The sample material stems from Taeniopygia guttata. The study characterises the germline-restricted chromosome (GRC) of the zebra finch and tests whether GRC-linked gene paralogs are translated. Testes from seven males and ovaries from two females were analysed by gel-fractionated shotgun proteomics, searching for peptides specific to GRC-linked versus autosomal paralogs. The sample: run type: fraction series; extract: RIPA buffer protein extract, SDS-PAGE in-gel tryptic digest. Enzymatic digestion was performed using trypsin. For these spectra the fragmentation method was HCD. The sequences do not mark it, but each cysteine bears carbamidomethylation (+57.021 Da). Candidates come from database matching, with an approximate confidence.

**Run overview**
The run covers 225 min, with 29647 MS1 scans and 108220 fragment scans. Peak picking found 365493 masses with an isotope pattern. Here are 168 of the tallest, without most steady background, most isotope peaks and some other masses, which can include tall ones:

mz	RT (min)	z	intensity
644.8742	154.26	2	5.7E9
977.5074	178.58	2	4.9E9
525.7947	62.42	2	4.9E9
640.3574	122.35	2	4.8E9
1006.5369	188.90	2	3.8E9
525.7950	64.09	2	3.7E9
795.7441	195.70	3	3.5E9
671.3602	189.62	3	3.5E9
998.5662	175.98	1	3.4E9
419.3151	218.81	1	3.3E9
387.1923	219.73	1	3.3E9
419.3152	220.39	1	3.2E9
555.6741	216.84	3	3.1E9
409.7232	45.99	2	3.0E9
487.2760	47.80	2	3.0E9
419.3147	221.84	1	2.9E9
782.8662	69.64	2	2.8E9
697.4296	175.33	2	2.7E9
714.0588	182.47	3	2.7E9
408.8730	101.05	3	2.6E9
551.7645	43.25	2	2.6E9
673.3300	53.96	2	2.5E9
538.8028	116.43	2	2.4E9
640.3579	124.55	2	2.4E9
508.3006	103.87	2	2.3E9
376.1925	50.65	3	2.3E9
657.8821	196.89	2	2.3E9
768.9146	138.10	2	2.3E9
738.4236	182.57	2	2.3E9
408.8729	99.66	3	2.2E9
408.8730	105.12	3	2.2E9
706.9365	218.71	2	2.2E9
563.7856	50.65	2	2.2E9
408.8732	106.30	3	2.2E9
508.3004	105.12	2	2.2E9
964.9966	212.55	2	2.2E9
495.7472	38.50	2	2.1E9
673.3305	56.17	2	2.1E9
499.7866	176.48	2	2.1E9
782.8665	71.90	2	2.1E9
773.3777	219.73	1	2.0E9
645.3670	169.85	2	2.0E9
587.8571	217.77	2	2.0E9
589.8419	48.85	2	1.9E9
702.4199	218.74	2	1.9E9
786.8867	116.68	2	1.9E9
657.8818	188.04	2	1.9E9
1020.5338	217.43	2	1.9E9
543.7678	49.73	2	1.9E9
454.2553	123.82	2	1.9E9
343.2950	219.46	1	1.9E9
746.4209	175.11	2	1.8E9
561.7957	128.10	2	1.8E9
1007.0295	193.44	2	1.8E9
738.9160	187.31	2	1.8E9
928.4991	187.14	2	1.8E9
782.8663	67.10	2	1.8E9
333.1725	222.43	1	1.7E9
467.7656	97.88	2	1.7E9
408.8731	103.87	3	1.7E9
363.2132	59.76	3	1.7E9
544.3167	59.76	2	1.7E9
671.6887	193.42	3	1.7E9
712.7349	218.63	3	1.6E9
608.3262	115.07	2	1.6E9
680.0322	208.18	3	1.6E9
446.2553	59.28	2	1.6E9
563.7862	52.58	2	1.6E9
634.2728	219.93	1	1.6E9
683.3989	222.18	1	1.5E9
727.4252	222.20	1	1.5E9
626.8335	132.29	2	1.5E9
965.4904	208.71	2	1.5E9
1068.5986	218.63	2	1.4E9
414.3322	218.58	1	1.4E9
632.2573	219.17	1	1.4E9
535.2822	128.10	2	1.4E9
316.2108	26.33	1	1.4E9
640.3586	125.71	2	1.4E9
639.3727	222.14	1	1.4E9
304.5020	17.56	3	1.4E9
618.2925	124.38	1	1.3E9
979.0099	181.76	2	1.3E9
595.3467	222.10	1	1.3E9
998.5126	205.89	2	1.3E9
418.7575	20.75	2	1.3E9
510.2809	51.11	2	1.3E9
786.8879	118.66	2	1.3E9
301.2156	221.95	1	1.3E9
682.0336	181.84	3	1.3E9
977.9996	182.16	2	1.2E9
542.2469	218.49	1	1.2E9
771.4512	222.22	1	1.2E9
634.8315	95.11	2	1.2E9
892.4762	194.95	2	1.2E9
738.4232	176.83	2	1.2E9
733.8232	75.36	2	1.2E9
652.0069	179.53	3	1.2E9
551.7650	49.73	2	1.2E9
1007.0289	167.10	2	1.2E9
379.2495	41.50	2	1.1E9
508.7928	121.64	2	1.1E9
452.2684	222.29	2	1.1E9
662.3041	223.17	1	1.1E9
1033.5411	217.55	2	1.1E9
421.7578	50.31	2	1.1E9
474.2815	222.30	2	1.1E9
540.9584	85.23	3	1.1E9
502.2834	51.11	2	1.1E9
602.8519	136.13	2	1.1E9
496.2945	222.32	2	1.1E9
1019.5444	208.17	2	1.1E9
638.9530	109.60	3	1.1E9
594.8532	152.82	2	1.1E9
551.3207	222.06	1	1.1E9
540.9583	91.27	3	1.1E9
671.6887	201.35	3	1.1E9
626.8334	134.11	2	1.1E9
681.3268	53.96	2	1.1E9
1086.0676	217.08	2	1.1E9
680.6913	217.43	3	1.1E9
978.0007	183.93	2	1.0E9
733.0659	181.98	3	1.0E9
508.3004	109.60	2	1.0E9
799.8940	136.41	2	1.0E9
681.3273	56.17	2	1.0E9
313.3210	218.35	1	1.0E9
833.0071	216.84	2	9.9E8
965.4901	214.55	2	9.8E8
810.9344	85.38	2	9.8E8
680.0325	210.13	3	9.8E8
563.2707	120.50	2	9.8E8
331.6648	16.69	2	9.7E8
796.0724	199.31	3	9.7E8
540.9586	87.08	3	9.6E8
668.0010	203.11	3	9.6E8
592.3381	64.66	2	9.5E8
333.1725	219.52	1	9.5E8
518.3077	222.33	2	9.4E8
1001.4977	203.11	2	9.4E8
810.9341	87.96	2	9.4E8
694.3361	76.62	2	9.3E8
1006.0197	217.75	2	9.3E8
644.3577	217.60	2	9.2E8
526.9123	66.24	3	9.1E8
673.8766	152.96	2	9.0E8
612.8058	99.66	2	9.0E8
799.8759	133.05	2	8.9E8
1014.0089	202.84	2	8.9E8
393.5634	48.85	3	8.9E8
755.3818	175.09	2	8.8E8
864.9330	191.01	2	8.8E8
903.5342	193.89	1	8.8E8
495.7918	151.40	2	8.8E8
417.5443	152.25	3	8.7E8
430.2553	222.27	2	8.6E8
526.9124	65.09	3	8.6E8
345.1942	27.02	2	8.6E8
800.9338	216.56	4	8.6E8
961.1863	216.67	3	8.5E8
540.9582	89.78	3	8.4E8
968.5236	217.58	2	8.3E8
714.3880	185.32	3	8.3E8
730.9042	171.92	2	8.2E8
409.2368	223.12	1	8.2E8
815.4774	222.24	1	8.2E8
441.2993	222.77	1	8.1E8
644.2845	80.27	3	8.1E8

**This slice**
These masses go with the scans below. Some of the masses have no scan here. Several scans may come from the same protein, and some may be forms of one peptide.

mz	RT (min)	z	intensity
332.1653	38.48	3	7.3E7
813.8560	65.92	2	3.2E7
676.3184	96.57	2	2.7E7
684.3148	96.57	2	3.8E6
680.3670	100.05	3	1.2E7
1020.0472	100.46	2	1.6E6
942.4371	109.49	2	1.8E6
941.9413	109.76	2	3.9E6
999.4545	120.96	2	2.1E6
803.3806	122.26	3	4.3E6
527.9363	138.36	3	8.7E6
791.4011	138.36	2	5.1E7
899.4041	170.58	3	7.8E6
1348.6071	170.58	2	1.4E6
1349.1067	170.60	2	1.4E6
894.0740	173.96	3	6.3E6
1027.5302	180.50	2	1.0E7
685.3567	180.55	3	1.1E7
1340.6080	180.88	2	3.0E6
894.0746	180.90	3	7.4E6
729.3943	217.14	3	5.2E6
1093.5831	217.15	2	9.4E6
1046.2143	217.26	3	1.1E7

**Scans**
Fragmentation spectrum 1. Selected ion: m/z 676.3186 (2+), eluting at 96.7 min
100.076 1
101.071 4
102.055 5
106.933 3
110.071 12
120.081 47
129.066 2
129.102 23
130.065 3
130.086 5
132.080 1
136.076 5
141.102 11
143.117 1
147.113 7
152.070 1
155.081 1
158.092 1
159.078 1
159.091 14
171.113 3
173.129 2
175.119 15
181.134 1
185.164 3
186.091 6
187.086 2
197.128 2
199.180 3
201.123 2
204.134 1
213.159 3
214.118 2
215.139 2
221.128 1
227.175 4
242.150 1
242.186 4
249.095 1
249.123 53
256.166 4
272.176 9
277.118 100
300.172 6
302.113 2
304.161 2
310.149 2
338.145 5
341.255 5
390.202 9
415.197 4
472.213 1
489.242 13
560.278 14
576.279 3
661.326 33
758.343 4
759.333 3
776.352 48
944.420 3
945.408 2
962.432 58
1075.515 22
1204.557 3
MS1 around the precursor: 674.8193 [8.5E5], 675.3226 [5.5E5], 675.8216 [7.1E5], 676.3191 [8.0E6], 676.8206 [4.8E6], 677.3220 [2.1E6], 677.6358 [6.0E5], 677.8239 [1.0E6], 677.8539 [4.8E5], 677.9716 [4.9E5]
Ion assignments: 175.119 is y1; 304.161 is y2; 489.242 is y4; 560.278 is y5; 661.326 is y6; 776.352 is y7; 962.432 is y8; 1075.515 is y9; 1204.557 is y10; 277.118 is b2; 390.202 is b3; 576.279 is b4; 158.092 is y1-NH3; 415.197 is y3-NH3; 472.213 is y4-NH3; 758.343 is y7-H2O; 759.333 is y7-NH3; 944.420 is y8-H2O; 945.408 is y8-NH3; 249.123 is a2; 129.066 is AG internal; 272.176 is IW-CO internal; 300.172 is IW internal; 302.113 is WD internal; 101.071 is imm. Q; 102.055 is imm. E; 120.081 is imm. F; 159.091 is imm. W
Putative peptide: FEIWDTAGQER - secure
Source protein: small monomeric GTPase (RAB5C, B5G1H7)

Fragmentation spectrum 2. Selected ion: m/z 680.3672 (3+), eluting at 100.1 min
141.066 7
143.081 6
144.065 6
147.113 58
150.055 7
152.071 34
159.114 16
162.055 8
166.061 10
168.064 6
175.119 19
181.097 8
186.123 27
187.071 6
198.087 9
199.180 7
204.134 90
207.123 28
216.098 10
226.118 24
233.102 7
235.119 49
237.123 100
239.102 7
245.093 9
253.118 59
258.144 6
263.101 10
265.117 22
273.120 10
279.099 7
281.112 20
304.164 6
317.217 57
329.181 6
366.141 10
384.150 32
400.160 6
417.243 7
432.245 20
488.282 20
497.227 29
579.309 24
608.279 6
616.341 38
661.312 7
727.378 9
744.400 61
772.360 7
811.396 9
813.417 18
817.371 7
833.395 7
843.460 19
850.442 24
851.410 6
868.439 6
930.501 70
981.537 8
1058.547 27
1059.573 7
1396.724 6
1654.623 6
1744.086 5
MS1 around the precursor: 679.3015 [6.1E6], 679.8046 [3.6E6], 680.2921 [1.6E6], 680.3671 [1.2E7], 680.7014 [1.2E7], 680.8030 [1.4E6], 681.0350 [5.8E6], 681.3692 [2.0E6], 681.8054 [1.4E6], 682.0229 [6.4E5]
Ion assignments: 175.119 is y1; 304.164 is y2; 417.243 is y3; 488.282 is y4; 616.341 is y5; 744.400 is y6; 843.460 is y7; 930.501 is y8; 1058.547 is y9; 187.071 is b2; 981.537 is b9; 727.378 is y6-NH3; 384.150 is b4-H2O; 850.442 is b8-H2O; 273.120 is GSQ internal; 329.181 is SQL internal
Putative peptide: EGSQLKPQIQSVQQAIER - secure
Source protein: NHP2-like protein 1 (SNU13, B5FZ04)

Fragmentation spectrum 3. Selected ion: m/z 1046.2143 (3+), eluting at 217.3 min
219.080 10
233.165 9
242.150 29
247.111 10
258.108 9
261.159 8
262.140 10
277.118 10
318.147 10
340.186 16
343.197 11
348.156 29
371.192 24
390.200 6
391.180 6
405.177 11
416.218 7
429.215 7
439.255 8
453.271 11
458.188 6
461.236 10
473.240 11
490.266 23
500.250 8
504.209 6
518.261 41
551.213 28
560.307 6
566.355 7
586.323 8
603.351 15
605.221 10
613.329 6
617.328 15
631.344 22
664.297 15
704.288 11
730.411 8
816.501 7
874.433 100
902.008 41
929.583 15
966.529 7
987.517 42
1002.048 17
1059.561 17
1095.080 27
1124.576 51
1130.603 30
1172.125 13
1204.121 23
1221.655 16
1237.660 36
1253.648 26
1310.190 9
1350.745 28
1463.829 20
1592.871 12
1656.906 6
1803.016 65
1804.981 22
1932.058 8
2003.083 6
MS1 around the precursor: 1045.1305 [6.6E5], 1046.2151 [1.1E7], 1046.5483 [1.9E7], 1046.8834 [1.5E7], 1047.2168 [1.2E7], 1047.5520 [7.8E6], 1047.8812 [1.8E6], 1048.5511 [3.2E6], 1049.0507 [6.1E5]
Ion assignments: 262.140 is y2; 391.180 is y3; 551.213 is y4; 664.297 is y5; 874.433 is y7; 987.517 is y8; 1124.576 is y9; 1237.660 is y10; 1350.745 is y11; 1463.829 is y12; 1592.871 is y13; 1803.016 is y15; 902.008 is y15 2+; 1932.058 is y16; 966.529 is y16 2+; 2003.083 is y17; 1002.048 is y17 2+; 1059.561 is y18 2+; 1095.080 is y19 2+; 1130.603 is y20 2+; 1204.121 is y21 2+; 1253.648 is y22 2+; 1310.190 is y23 2+; 242.150 is b3; 371.192 is b4; 518.261 is b5; 631.344 is b6; 730.411 is b7; 1221.655 is y22-CH4SO 2+; 500.250 is b5-H2O; 613.329 is b6-H2O; 343.197 is a4; 490.266 is a5; 603.351 is a6; 219.080 is M[+15.9949]A internal; 233.165 is FI-CO internal; 247.111 is VM[+15.9949] internal; 258.108 is AAD internal; 261.159 is FI internal; 277.118 is EF internal; 318.147 is VM[+15.9949]A internal; 340.186 is EPL internal; 348.156 is AEF internal; 390.200 is EFI internal; 453.271 is PLEI internal; 461.236 is IAEF internal; 566.355 is PLEII internal
Putative peptide: GIAEFIVM[+15.9949]AADAEPLEIILHLPLLCEDK - secure
Source protein: NHP2-like protein 1 (SNU13, B5FZ04)

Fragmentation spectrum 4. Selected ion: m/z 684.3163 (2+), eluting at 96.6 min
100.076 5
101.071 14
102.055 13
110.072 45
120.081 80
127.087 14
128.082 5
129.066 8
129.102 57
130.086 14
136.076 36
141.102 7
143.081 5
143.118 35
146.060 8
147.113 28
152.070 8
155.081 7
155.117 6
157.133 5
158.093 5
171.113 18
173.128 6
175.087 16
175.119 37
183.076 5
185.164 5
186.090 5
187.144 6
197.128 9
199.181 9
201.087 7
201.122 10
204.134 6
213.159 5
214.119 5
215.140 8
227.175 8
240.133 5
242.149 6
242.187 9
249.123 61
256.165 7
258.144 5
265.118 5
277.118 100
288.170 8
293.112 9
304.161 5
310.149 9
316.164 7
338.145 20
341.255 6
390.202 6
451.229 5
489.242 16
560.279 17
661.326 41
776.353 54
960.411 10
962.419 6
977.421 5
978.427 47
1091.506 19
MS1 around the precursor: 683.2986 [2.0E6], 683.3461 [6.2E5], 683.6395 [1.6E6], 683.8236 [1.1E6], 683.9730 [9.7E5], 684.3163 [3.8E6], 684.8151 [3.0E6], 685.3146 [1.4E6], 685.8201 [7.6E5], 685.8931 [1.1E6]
Against scan 1, this peptide measures about 16.00 Da heavier. Shared peaks include scan 1's b2, b3, y1, y2, y4, y5, y6 and y7. Moved by the same mass: scan 1's y8 to 978.427, y9 to 1091.506.
Ion assignments: 175.119 is y1; 304.161 is y2; 489.242 is y4; 560.279 is y5; 661.326 is y6; 776.353 is y7; 978.427 is y8; 1091.506 is y9; 277.118 is b2; 390.202 is b3; 158.093 is y1-NH3; 960.411 is y8-H2O; 249.123 is a2; 129.066 is AG internal; 288.170 is IW[+15.9949]-CO internal; 316.164 is IW[+15.9949] internal; 101.071 is imm. Q; 102.055 is imm. E; 120.081 is imm. F
Putative peptide: FEIW[+15.9949]DTAGQER - probable
Source protein: small monomeric GTPase (RAB5C, B5G1H7)

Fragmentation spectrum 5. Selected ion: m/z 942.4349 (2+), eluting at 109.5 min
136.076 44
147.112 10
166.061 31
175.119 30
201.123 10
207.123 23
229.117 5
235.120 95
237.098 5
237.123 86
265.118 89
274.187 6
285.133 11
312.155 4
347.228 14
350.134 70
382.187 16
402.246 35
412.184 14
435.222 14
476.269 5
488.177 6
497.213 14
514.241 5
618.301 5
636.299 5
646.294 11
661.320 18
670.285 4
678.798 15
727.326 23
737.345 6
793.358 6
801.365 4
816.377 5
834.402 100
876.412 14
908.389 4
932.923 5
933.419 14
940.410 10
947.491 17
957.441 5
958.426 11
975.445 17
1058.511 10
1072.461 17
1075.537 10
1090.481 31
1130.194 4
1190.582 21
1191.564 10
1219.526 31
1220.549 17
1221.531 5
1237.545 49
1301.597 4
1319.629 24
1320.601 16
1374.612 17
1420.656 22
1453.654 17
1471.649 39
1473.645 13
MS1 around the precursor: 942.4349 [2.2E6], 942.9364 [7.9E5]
Ion assignments: 147.112 is y1; 347.228 is y3; 476.269 is y4; 636.299 is y5; 737.345 is y6; 834.402 is y7; 947.491 is y8; 1075.537 is y9; 1190.582 is y10; 1319.629 is y11; 1420.656 is y12; 350.134 is b3; 816.377 is y7-H2O; 1058.511 is y9-NH3; 1301.597 is y11-H2O; 932.923 is p-H2O 2+; 933.419 is p-NH3 2+; 488.177 is PTCE internal; 136.076 is imm. Y
Putative peptide: YADLTEDQLPTCESLK at M+1 - probable
Source protein: Phosphoglycerate mutase (PGAM1, A0A674GF09)

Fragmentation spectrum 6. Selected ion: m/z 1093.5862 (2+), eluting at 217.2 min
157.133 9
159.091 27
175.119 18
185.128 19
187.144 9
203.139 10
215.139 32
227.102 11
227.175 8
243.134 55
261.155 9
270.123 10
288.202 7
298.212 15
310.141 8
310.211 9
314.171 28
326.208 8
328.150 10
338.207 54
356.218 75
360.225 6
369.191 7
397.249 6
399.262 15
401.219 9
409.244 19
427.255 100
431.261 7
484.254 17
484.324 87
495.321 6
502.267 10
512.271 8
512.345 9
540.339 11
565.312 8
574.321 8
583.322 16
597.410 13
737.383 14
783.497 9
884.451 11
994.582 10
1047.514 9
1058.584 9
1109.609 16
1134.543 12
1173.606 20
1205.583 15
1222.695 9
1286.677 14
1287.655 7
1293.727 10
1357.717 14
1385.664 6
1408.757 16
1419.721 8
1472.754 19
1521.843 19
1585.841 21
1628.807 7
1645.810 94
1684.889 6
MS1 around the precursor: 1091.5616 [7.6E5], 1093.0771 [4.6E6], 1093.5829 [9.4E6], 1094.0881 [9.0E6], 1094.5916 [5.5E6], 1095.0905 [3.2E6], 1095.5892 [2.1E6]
Ion assignments: 175.119 is y1; 288.202 is y2; 484.324 is y4; 597.410 is y5; 783.497 is y6; 1058.584 is y8; 1173.606 is y9; 1286.677 is y10; 1357.717 is y11; 1472.754 is y12; 1585.841 is y13; 1684.889 is y14; 215.139 is b2; 401.219 is b3; 502.267 is b4; 994.582 is y8-CH4SO; 1109.609 is y9-CH4SO; 1222.695 is y10-CH4SO; 1293.727 is y11-CH4SO; 1408.757 is y12-CH4SO; 1521.843 is y13-CH4SO; 484.254 is b4-H2O; 583.322 is b5-H2O; 1385.664 is b12-H2O; 187.144 is a2; 310.211 is LPV internal; 159.091 is imm. W
Putative peptide: TLWTVLDAIDQM[+15.9949]WLPVIR - secure
Source protein: Phosphoglycerate mutase (PGAM1, A0A674GF09)

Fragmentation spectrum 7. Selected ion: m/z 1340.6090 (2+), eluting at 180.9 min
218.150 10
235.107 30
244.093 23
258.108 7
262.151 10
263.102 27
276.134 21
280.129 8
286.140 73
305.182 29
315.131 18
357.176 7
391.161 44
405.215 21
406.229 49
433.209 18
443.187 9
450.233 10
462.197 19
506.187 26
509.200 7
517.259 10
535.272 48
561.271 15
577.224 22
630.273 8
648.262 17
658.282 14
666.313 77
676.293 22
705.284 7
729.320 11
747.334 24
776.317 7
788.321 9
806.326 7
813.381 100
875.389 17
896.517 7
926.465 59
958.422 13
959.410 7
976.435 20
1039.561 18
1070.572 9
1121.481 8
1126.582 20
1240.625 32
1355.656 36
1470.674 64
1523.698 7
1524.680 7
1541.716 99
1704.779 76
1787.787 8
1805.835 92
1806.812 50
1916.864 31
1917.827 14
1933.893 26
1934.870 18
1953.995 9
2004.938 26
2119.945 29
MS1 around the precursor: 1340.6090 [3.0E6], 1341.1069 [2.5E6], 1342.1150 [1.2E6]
Ion assignments: 218.150 is y2; 305.182 is y3; 406.229 is y4; 535.272 is y5; 666.313 is y6; 813.381 is y7; 926.465 is y8; 1039.561 is y9; 1126.582 is y10; 1240.625 is y11; 1355.656 is y12; 1470.674 is y13; 1541.716 is y14; 1704.779 is y15; 1805.835 is y16; 1933.893 is y17; 2004.938 is y18; 2119.945 is y19; 286.140 is b3; 433.209 is b4; 561.271 is b5; 676.293 is b6; 747.334 is b7; 875.389 is b8; 976.435 is b9; 517.259 is y5-H2O; 1523.698 is y14-H2O; 1524.680 is y14-NH3; 1916.864 is y17-NH3; 658.282 is b6-H2O; 729.320 is b7-H2O; 958.422 is b9-H2O; 959.410 is b9-NH3; 1121.481 is b10-H2O; 405.215 is a4; 235.107 is YA internal; 244.093 is QD internal; 263.102 is DF internal; 276.134 is FQ internal; 315.131 is QDA internal; 391.161 is DFQ internal; 443.187 is QDAQ internal; 462.197 is FQDA internal; 506.187 is DFQD internal
Putative peptide: AVDFQDAQTYADDNSLLFMETSAK - secure
Source protein: small monomeric GTPase (RAB5C, B5G1H7)

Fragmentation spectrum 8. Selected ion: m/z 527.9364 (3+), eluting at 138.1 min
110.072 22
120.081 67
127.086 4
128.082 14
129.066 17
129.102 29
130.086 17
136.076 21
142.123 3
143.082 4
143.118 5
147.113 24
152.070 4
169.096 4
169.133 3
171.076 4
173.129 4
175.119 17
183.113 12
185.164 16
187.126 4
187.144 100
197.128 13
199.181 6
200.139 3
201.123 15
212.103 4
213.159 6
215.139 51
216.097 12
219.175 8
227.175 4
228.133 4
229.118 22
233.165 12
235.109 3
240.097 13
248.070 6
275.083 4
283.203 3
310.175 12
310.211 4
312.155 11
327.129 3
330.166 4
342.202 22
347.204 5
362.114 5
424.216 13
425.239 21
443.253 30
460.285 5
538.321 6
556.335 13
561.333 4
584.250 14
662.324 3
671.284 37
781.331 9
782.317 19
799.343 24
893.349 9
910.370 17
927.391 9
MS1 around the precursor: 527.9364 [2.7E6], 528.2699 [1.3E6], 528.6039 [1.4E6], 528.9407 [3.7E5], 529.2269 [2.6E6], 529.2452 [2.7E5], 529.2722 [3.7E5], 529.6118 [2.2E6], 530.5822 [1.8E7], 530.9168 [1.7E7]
Ion assignments: 147.113 is y1; 310.175 is y2; 424.216 is y3; 584.250 is y4; 671.284 is y5; 799.343 is y6; 927.391 is y7; 215.139 is b2; 443.253 is b4; 556.335 is b5; 129.102 is y1-H2O; 130.086 is y1-NH3; 781.331 is y6-H2O; 782.317 is y6-NH3; 910.370 is y7-NH3; 197.128 is b2-H2O; 310.211 is b3-H2O; 425.239 is b4-H2O; 538.321 is b5-H2O; 187.144 is a2; 185.164 is LV-CO internal; 199.181 is LL-CO internal; 200.139 is VQ-CO internal; 201.123 is LD-CO internal; 213.159 is LV internal; 216.097 is QS internal; 227.175 is LL internal; 228.133 is VQ internal; 229.118 is LD internal; 248.070 is SC internal; 275.083 is CN internal; 342.202 is LLD internal; 362.114 is SCN internal; 136.076 is imm. Y
Putative peptide: TLLDLVQQSCNYK - secure
Source protein: NHP2-like protein 1 (SNU13, B5FZ04)

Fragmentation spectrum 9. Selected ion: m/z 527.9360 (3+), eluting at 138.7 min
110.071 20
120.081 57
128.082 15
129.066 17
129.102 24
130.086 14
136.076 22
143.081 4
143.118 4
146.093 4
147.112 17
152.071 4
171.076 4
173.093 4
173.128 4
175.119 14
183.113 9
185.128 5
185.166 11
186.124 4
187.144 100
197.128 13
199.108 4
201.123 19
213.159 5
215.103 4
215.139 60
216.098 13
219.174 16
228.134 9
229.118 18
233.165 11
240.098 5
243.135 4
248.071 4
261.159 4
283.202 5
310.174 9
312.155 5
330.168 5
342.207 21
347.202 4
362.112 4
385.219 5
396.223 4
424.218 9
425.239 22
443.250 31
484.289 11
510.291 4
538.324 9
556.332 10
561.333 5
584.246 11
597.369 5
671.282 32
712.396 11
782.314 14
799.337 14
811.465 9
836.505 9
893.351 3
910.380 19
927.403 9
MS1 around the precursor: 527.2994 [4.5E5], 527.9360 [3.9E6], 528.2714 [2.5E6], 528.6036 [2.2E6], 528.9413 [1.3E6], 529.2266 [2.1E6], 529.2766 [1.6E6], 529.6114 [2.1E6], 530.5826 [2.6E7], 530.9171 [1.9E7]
Same precursor as scan 8. Shared peaks include that scan's b5, y1, y2, y3, y4, y5, y6 and y7.
Ion assignments: 147.112 is y1; 310.174 is y2; 424.218 is y3; 584.246 is y4; 671.282 is y5; 799.337 is y6; 927.403 is y7; 215.139 is b2; 443.250 is b4; 556.332 is b5; 129.102 is y1-H2O; 130.086 is y1-NH3; 782.314 is y6-NH3; 910.380 is y7-NH3; 197.128 is b2-H2O; 425.239 is b4-H2O; 538.324 is b5-H2O; 187.144 is a2; 185.166 is LV-CO internal; 201.123 is LD-CO internal; 213.159 is LV internal; 216.098 is QS internal; 228.134 is VQ internal; 229.118 is LD internal; 248.071 is SC internal; 362.112 is SCN internal; 136.076 is imm. Y
Putative peptide: TLLDLVQQSCNYK - secure
Source protein: NHP2-like protein 1 (SNU13, B5FZ04)

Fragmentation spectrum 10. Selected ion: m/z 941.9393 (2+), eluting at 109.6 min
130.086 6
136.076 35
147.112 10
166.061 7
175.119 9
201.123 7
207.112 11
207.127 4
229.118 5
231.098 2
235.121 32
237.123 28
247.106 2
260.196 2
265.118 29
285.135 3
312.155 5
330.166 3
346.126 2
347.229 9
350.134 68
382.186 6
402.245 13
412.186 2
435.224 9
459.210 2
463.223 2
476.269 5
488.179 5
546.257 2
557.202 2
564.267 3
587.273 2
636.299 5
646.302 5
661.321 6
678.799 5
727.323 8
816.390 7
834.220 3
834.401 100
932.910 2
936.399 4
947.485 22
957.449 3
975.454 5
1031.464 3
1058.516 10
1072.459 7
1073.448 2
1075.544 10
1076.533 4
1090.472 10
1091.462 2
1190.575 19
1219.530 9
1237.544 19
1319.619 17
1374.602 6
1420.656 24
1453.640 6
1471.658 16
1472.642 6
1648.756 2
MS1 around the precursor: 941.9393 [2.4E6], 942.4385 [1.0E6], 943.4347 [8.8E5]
Ion assignments: 147.112 is y1; 260.196 is y2; 347.229 is y3; 476.269 is y4; 636.299 is y5; 834.401 is y7; 947.485 is y8; 1075.544 is y9; 1190.575 is y10; 1319.619 is y11; 1420.656 is y12; 1648.756 is y14; 350.134 is b3; 463.223 is b4; 564.267 is b5; 936.399 is b8; 130.086 is y1-NH3; 816.390 is y7-H2O; 1058.516 is y9-NH3; 587.273 is y10-NH3 2+; 546.257 is b5-H2O; 1031.464 is b9-H2O; 207.112 is a2; 435.224 is a4; 201.123 is SL internal; 229.118 is DL internal; 231.098 is TE internal; 312.155 is DLT-H2O internal; 330.166 is DLT internal; 346.126 is TED internal; 459.210 is DLTE internal; 488.179 is PTCE internal; 136.076 is imm. Y
Putative peptide: YADLTEDQLPTCESLK - secure
Source protein: Phosphoglycerate mutase (PGAM1, A0A674GF09)

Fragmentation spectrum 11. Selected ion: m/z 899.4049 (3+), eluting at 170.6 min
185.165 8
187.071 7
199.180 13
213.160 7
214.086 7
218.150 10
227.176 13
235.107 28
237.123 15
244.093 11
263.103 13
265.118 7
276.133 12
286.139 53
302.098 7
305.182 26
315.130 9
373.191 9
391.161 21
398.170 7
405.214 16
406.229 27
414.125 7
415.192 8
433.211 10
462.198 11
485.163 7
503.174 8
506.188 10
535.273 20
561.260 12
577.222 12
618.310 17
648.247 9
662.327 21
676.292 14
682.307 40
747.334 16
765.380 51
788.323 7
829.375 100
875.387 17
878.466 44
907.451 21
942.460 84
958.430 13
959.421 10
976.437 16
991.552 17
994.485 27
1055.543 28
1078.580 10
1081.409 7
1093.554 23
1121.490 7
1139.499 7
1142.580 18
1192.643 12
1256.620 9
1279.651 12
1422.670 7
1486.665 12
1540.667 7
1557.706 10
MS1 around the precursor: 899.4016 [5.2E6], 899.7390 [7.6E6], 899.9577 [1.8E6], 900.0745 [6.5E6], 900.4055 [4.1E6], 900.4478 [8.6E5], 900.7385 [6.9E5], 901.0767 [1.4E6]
Compared with scan 7, this peptide measures about 15.99 Da heavier. Recurring here: that scan's b6, b7, b8, b9, y2, y3, y4 and y5. Shifted by that mass: that scan's y6 to 682.307, y7 to 829.375, y8 to 942.460, y9 to 1055.543, y10 to 1142.580.
Ion assignments: 218.150 is y2; 305.182 is y3; 406.229 is y4; 535.273 is y5; 682.307 is y6; 829.375 is y7; 415.192 is y7 2+; 942.460 is y8; 1055.543 is y9; 1142.580 is y10; 1256.620 is y11; 1486.665 is y13; 1557.706 is y14; 286.139 is b3; 433.211 is b4; 676.292 is b6; 747.334 is b7; 875.387 is b8; 976.437 is b9; 1139.499 is b10; 618.310 is y6-CH4SO; 765.380 is y7-CH4SO; 878.466 is y8-CH4SO; 991.552 is y9-CH4SO; 1078.580 is y10-CH4SO; 1422.670 is y13-CH4SO; 958.430 is b9-H2O; 1121.490 is b10-H2O; 405.214 is a4; 187.071 is DA internal; 199.180 is LL-CO internal; 227.176 is LL internal; 235.107 is YA internal; 237.123 is TY-CO internal; 244.093 is QD internal; 263.103 is DF internal; 265.118 is TY internal; 276.133 is FQ internal; 302.098 is ADD internal; 315.130 is QDA internal; 391.161 is DFQ internal; 462.198 is FQDA internal; 506.188 is DFQD internal
Putative peptide: AVDFQDAQTYADDNSLLFM[+15.9949]ETSAK - secure
Source protein: small monomeric GTPase (RAB5C, B5G1H7)

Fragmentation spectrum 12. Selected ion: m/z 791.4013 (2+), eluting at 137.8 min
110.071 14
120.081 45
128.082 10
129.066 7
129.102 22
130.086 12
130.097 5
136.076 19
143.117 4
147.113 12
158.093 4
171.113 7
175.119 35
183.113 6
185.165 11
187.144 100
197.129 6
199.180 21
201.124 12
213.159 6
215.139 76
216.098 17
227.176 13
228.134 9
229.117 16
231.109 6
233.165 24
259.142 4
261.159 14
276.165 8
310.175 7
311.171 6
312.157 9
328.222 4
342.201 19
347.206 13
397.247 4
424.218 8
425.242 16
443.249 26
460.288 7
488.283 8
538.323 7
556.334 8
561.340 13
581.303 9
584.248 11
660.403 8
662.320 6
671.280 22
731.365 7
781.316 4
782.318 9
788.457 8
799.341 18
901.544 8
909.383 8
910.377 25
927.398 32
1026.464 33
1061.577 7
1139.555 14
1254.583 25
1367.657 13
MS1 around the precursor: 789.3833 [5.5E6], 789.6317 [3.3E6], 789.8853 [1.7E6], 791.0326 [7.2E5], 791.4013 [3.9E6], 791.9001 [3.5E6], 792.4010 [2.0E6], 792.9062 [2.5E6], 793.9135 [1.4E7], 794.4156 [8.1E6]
Same neutral mass as scan 8, in a different charge state and at about the same time. Recurring here: that scan's b5, y1, y2, y3, y4, y5, y6 and y7.
Ion assignments: 147.113 is y1; 310.175 is y2; 424.218 is y3; 584.248 is y4; 671.280 is y5; 799.341 is y6; 927.398 is y7; 1026.464 is y8; 1139.555 is y9; 1254.583 is y10; 1367.657 is y11; 215.139 is b2; 328.222 is b3; 443.249 is b4; 556.334 is b5; 129.102 is y1-H2O; 130.086 is y1-NH3; 782.318 is y6-NH3; 909.383 is y7-H2O; 910.377 is y7-NH3; 197.129 is b2-H2O; 425.242 is b4-H2O; 538.323 is b5-H2O; 187.144 is a2; 185.165 is LV-CO internal; 199.180 is LL-CO internal; 201.124 is LD-CO internal; 213.159 is LV internal; 216.098 is QS internal; 227.176 is LL internal; 228.134 is VQ internal; 229.117 is LD internal; 342.201 is LLD internal; 136.076 is imm. Y
Putative peptide: TLLDLVQQSCNYK - secure
Source protein: NHP2-like protein 1 (SNU13, B5FZ04)

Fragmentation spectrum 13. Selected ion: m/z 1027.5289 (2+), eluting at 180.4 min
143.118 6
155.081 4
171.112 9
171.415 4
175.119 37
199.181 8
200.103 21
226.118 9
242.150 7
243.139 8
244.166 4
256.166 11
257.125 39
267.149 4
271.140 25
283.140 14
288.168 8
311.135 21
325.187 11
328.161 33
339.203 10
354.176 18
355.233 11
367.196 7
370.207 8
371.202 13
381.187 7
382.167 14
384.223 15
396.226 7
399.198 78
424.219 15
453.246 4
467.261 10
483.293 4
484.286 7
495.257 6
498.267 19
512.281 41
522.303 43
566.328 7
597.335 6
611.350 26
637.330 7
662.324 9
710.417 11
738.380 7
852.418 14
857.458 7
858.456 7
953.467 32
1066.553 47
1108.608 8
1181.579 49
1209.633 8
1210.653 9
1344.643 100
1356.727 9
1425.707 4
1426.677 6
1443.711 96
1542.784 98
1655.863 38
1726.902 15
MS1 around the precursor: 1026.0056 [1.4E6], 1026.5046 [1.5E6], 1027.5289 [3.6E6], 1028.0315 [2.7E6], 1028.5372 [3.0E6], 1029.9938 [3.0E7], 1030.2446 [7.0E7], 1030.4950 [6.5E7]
Ion assignments: 175.119 is y1; 522.303 is y4; 637.330 is y5; 738.380 is y6; 852.418 is y7; 953.467 is y8; 1066.553 is y9; 1181.579 is y10; 1344.643 is y11; 1443.711 is y12; 1542.784 is y13; 1655.863 is y14; 1726.902 is y15; 257.125 is b3; 328.161 is b4; 399.198 is b5; 512.281 is b6; 611.350 is b7; 710.417 is b8; 1425.707 is y12-H2O; 1426.677 is y12-NH3; 311.135 is b4-NH3; 381.187 is b5-H2O; 495.257 is b6-NH3; 371.202 is a5; 484.286 is a6; 200.103 is AQ internal; 256.166 is AAI internal; 271.140 is AQA internal; 355.233 is AAIV internal; 384.223 is QAAI internal
Putative peptide: GAQAAIVVYDITNTDTFVR - secure
Source protein: small monomeric GTPase (RAB5C, B5G1H7)

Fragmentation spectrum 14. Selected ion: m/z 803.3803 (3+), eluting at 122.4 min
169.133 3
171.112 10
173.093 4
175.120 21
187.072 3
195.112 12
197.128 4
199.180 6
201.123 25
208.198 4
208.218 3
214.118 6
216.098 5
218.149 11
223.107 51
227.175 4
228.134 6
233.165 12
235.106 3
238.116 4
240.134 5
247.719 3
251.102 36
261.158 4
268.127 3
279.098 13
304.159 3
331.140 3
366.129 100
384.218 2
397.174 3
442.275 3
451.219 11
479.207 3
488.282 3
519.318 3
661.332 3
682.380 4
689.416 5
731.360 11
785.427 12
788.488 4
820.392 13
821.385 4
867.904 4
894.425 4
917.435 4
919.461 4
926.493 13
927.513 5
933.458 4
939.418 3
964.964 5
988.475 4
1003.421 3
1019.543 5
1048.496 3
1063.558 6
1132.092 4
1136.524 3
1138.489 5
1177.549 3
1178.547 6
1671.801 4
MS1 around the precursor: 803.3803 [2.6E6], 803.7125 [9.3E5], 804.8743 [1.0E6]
Ion assignments: 218.149 is y2; 519.318 is y5; 682.380 is y6; 926.493 is y8; 1063.558 is y9; 867.904 is y15 2+; 964.964 is y17 2+; 251.102 is b2; 366.129 is b3; 479.207 is b4; 201.123 is y2-NH3; 223.107 is a2; 451.219 is a4; 195.112 is PP internal; 216.098 is QS internal; 279.098 is YD internal
Putative peptide: SYDIPPPPM[+15.9949]QSDHPFYSTIAK at M+1 - probable
Source protein: Phosphoglycerate mutase (PGAM1, A0A674GF09)

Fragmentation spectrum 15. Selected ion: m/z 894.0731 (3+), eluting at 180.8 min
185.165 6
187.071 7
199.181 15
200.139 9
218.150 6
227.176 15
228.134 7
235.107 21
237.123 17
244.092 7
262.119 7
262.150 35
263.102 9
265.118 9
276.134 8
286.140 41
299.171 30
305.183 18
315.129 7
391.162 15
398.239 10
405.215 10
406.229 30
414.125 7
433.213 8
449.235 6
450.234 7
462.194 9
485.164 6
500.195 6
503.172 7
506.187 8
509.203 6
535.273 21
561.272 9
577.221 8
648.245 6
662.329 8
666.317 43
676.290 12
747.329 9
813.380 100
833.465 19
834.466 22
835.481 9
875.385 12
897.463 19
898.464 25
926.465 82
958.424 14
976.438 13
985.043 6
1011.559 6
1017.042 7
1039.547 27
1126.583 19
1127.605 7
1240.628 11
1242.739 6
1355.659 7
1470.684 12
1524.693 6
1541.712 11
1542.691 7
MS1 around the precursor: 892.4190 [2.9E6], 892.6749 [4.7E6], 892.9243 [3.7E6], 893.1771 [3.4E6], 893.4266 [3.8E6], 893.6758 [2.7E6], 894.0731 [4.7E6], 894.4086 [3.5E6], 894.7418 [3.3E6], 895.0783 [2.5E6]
The same neutral mass as scan 7, at another charge and at about the same time. The peaks in common include scan 7's y7, y8, y9, y10, y11, y12, y13 and y14.
Ion assignments: 218.150 is y2; 305.183 is y3; 406.229 is y4; 535.273 is y5; 666.317 is y6; 813.380 is y7; 926.465 is y8; 1039.547 is y9; 1126.583 is y10; 1240.628 is y11; 1355.659 is y12; 1470.684 is y13; 1541.712 is y14; 286.140 is b3; 433.213 is b4; 561.272 is b5; 676.290 is b6; 747.329 is b7; 875.385 is b8; 976.438 is b9; 200.139 is y2-H2O; 1524.693 is y14-NH3; 958.424 is b9-H2O; 405.215 is a4; 187.071 is DA internal; 199.181 is LL-CO internal; 227.176 is LL internal; 235.107 is YA internal; 237.123 is TY-CO internal; 244.092 is QD internal; 263.102 is DF internal; 265.118 is TY internal; 276.134 is FQ internal; 315.129 is QDA internal; 391.162 is DFQ internal; 506.187 is DFQD internal; 509.203 is FMET internal
Putative peptide: AVDFQDAQTYADDNSLLFMETSAK - secure
Source protein: small monomeric GTPase (RAB5C, B5G1H7)

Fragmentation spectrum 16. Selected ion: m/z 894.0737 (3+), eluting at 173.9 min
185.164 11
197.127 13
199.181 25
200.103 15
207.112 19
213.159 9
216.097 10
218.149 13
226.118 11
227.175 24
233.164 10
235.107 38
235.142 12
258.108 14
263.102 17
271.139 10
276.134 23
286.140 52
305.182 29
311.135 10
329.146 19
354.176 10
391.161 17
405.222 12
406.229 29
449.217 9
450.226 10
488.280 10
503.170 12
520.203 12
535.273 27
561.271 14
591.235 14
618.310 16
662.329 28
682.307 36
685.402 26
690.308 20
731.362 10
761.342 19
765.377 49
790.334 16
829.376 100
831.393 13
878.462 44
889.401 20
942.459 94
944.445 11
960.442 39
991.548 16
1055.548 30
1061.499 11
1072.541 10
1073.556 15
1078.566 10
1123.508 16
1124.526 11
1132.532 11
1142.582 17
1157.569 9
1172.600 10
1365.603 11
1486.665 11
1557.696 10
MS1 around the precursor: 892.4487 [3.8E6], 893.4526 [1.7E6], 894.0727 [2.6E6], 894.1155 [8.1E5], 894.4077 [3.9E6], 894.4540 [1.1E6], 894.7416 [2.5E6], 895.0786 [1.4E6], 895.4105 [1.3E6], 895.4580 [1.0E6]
Ion assignments: 218.149 is y2; 305.182 is y3; 406.229 is y4; 535.273 is y5; 682.307 is y6; 829.376 is y7; 942.459 is y8; 1055.548 is y9; 1142.582 is y10; 1486.665 is y13; 1557.696 is y14; 1124.526 is y20 2+; 286.140 is b3; 561.271 is b5; 690.308 is b6; 761.342 is b7; 889.401 is b8; 960.442 is b9; 1123.508 is b10; 618.310 is y6-CH4SO; 765.377 is y7-CH4SO; 878.462 is y8-CH4SO; 991.548 is y9-CH4SO; 199.181 is LL-CO internal; 200.103 is AQ internal; 207.112 is AY-CO internal; 227.175 is LL internal; 235.107 is AY internal; 258.108 is QE internal; 263.102 is DF internal; 271.139 is AQA internal; 276.134 is FQ internal; 311.135 is QEA-H2O internal; 329.146 is QEA internal; 391.161 is DFQ internal; 520.203 is DFQE internal
Putative peptide: AVDFQEAQAYADDNSLLFM[+15.9949]ETSAK - secure
Source protein: a variant or close relative of small monomeric GTPase (RAB5C, B5G1H7)

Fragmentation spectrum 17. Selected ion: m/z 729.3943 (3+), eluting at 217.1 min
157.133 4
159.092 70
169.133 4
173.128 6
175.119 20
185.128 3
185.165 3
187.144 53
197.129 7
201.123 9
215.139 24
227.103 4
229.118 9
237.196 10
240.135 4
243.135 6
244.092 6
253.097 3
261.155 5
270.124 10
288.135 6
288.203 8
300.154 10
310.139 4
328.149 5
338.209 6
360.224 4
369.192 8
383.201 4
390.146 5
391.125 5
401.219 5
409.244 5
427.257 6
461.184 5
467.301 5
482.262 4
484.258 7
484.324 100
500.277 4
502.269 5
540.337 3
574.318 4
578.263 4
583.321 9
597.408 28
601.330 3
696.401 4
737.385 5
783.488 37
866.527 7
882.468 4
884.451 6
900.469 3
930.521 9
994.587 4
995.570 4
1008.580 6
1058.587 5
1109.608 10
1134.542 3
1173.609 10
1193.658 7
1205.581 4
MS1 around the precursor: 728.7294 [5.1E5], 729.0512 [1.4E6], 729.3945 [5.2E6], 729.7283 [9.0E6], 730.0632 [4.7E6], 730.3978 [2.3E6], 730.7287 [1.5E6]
Same neutral mass as scan 6, at another charge and at about the same time. Recurring here: that scan's b4, y1, y2, y4, y5, y6, y8 and y9.
Ion assignments: 175.119 is y1; 288.203 is y2; 484.324 is y4; 597.408 is y5; 783.488 is y6; 930.521 is y7; 1058.587 is y8; 1173.609 is y9; 215.139 is b2; 401.219 is b3; 502.269 is b4; 601.330 is b5; 467.301 is y4-NH3; 866.527 is y7-CH4SO; 994.587 is y8-CH4SO; 1109.608 is y9-CH4SO; 197.129 is b2-H2O; 484.258 is b4-H2O; 583.321 is b5-H2O; 696.401 is b6-H2O; 882.468 is b8-H2O; 187.144 is a2; 157.133 is AI-CO internal; 173.128 is TV-CO internal; 185.128 is AI internal; 201.123 is TV internal; 229.118 is LD internal; 244.092 is DQ internal; 270.124 is WT-H2O internal; 288.135 is WT internal; 300.154 is LDA internal; 391.125 is DQM[+15.9949] internal; 159.092 is imm. W
Putative peptide: TLWTVLDAIDQM[+15.9949]WLPVIR - secure
Source protein: Phosphoglycerate mutase (PGAM1, A0A674GF09)

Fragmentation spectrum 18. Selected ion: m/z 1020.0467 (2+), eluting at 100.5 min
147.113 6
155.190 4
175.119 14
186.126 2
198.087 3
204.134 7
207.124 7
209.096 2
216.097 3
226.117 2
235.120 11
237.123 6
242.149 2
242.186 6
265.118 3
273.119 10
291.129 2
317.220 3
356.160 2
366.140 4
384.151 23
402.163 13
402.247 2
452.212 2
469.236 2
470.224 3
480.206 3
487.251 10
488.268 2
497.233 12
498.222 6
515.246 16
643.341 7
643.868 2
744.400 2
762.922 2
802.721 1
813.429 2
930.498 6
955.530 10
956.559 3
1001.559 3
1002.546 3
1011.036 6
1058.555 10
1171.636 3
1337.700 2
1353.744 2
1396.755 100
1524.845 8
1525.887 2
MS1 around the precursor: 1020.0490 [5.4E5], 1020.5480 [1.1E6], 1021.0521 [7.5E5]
The same neutral mass as scan 2, at another charge and at about the same time. The peaks in common include that scan's y1, y6, y8 and y9.
Ion assignments: 175.119 is y1; 744.400 is y6; 930.498 is y8; 1058.555 is y9; 1171.636 is y10; 1396.755 is y12; 1524.845 is y13; 762.922 is y13 2+; 955.530 is y17 2+; 402.163 is b4; 515.246 is b5; 643.341 is b6; 384.151 is b4-H2O; 497.233 is b5-H2O; 498.222 is b5-NH3; 487.251 is a5; 1011.036 is p-H2O 2+; 198.087 is SQ-H2O internal; 216.097 is SQ internal; 226.117 is PQ internal; 242.149 is QL internal; 242.186 is LK internal; 273.119 is GSQ internal
Putative peptide: EGSQLKPQIQSVQQAIER - secure
Source protein: NHP2-like protein 1 (SNU13, B5FZ04)

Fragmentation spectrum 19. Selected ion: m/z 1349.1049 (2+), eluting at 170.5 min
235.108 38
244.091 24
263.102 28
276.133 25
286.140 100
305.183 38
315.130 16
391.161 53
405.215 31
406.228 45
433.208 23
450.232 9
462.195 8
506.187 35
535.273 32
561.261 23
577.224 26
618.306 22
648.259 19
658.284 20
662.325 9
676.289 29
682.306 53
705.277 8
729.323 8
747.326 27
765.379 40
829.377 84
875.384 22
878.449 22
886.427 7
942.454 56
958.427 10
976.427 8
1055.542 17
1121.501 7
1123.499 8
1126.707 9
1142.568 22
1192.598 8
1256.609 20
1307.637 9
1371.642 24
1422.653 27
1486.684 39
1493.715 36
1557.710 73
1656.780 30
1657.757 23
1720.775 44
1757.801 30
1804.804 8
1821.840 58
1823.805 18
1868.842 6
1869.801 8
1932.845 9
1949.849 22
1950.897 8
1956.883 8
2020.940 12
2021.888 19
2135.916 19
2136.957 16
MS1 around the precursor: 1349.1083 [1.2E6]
Ion assignments: 305.183 is y3; 406.228 is y4; 535.273 is y5; 682.306 is y6; 829.377 is y7; 942.454 is y8; 1055.542 is y9; 1142.568 is y10; 1256.609 is y11; 1371.642 is y12; 1486.684 is y13; 1557.710 is y14; 1720.775 is y15; 1821.840 is y16; 1949.849 is y17; 2020.940 is y18; 2135.916 is y19; 286.140 is b3; 433.208 is b4; 561.261 is b5; 676.289 is b6; 747.326 is b7; 875.384 is b8; 976.427 is b9; 618.306 is y6-CH4SO; 765.379 is y7-CH4SO; 1307.637 is y12-CH4SO; 1493.715 is y14-CH4SO; 1656.780 is y15-CH4SO; 1804.804 is y16-NH3; 1932.845 is y17-NH3; 1123.499 is y20-H2O 2+; 658.284 is b6-H2O; 729.323 is b7-H2O; 958.427 is b9-H2O; 1121.501 is b10-H2O; 405.215 is a4; 235.108 is YA internal; 244.091 is QD internal; 263.102 is DF internal; 276.133 is FQ internal; 315.130 is QDA internal; 391.161 is DFQ internal; 462.195 is FQDA internal; 506.187 is DFQD internal
Putative peptide: AVDFQDAQTYADDNSLLFM[+15.9949]ETSAK at M+1 - secure
Source protein: small monomeric GTPase (RAB5C, B5G1H7)

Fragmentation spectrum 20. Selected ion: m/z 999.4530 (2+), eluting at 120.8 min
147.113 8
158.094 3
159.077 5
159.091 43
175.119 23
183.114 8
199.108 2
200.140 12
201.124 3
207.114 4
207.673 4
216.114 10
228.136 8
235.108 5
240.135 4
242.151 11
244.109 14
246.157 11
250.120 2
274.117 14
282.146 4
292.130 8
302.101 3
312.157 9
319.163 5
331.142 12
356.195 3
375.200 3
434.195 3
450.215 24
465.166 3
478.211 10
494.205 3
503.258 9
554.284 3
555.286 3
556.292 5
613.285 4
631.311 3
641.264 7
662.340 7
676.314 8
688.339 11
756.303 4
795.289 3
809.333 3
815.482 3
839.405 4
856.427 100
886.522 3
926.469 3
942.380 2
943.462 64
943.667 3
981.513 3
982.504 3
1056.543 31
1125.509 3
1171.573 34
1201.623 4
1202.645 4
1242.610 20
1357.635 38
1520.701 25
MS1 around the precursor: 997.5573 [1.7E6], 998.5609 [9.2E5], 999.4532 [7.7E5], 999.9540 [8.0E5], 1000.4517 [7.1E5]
Ion assignments: 175.119 is y1; 246.157 is y2; 375.200 is y3; 503.258 is y4; 631.311 is y5; 688.339 is y6; 856.427 is y8; 943.462 is y9; 1056.543 is y10; 1171.573 is y11; 1242.610 is y12; 1357.635 is y13; 1520.701 is y14; 235.108 is b2; 292.130 is b3; 478.211 is b4; 641.264 is b5; 756.303 is b6; 158.094 is y1-NH3; 839.405 is y8-NH3; 274.117 is b3-H2O; 809.333 is b7-H2O; 207.114 is a2; 450.215 is a4; 183.114 is LS-H2O internal; 201.124 is LS internal; 216.114 is GW-CO internal; 244.109 is GW internal; 302.101 is DAD internal; 331.142 is SGW internal; 465.166 is YDAD internal; 494.205 is SGWY internal; 159.091 is imm. W
Putative peptide: FSGWYDADLSPAGQQEAR - secure
Source protein: Phosphoglycerate mutase (PGAM1, A0A674GF09)

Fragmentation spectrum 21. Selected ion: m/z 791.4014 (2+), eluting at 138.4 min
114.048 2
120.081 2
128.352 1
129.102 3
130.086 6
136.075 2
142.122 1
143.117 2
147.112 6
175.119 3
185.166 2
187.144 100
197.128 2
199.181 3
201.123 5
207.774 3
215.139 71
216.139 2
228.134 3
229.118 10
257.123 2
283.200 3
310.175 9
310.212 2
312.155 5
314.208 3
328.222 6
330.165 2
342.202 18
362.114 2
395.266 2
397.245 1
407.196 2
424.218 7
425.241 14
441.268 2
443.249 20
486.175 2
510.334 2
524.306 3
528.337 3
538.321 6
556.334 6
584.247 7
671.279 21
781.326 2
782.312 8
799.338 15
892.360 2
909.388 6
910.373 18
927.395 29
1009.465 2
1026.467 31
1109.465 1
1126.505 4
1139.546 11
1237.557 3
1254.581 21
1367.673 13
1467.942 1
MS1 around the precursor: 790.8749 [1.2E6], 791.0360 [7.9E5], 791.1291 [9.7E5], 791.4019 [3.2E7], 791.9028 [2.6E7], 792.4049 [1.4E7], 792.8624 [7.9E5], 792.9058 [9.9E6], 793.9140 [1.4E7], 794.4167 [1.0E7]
The same precursor as scan 12. The peaks in common include scan 12's y4, y5, y6, y7, y8, y9, y10 and y11.
Ion assignments: 147.112 is y1; 310.175 is y2; 424.218 is y3; 584.247 is y4; 671.279 is y5; 799.338 is y6; 927.395 is y7; 1026.467 is y8; 1139.546 is y9; 1254.581 is y10; 1367.673 is y11; 215.139 is b2; 328.222 is b3; 443.249 is b4; 556.334 is b5; 129.102 is y1-H2O; 130.086 is y1-NH3; 407.196 is y3-NH3; 781.326 is y6-H2O; 782.312 is y6-NH3; 909.388 is y7-H2O; 910.373 is y7-NH3; 1237.557 is y10-NH3; 197.128 is b2-H2O; 310.212 is b3-H2O; 425.241 is b4-H2O; 538.321 is b5-H2O; 187.144 is a2; 528.337 is a5; 201.123 is LD-CO internal; 228.134 is VQ internal; 229.118 is LD internal; 257.123 is QQ internal; 342.202 is LLD internal; 362.114 is SCN internal; 441.268 is LDLV internal; 136.075 is imm. Y
Putative peptide: TLLDLVQQSCNYK - secure
Source protein: NHP2-like protein 1 (SNU13, B5FZ04)

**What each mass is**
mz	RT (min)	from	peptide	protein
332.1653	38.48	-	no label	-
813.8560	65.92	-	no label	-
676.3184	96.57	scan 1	FEIWDTAGQER	RAB5C
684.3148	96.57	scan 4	FEIW[+15.9949]DTAGQER	RAB5C
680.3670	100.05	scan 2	EGSQLKPQIQSVQQAIER	SNU13
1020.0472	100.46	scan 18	EGSQLKPQIQSVQQAIER	SNU13
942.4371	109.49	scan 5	YADLTEDQLPTCESLK at M+1	PGAM1
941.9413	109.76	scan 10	YADLTEDQLPTCESLK	PGAM1
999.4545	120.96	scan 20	FSGWYDADLSPAGQQEAR	PGAM1
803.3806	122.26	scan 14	SYDIPPPPM[+15.9949]QSDHPFYSTIAK at M+1	PGAM1
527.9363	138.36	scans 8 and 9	TLLDLVQQSCNYK	SNU13
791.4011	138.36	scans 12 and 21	TLLDLVQQSCNYK	SNU13
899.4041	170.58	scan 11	AVDFQDAQTYADDNSLLFM[+15.9949]ETSAK	RAB5C
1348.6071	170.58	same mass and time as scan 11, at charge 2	AVDFQDAQTYADDNSLLFM[+15.9949]ETSAK	RAB5C
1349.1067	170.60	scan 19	AVDFQDAQTYADDNSLLFM[+15.9949]ETSAK at M+1	RAB5C
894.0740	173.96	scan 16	AVDFQEAQAYADDNSLLFM[+15.9949]ETSAK	a variant or close relative of RAB5C
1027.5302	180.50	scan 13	GAQAAIVVYDITNTDTFVR	RAB5C
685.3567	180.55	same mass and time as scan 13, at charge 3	GAQAAIVVYDITNTDTFVR	RAB5C
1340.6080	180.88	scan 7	AVDFQDAQTYADDNSLLFMETSAK	RAB5C
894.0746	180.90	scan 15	AVDFQDAQTYADDNSLLFMETSAK	RAB5C
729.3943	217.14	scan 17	TLWTVLDAIDQM[+15.9949]WLPVIR	PGAM1
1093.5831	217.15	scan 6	TLWTVLDAIDQM[+15.9949]WLPVIR	PGAM1
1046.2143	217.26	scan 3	GIAEFIVM[+15.9949]AADAEPLEIILHLPLLCEDK	SNU13

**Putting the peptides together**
- Scans 1, 4, 7, 11, 13, 15, 16 and 19: 4 peptides of small monomeric GTPase (RAB5C, B5G1H7) or of its close relatives.
- Scans 2, 3, 8, 9, 12, 18 and 21: 3 peptides of NHP2-like protein 1 (SNU13, B5FZ04). These scans cover residues 21-33, 49-76 and 108-125 of its 128 residues.
- Scans 5, 6, 10, 14, 17 and 20: 4 peptides of Phosphoglycerate mutase (PGAM1, A0A674GF09). These scans cover residues 23-40, 67-84, 119-139 and 143-158 of its 255 residues.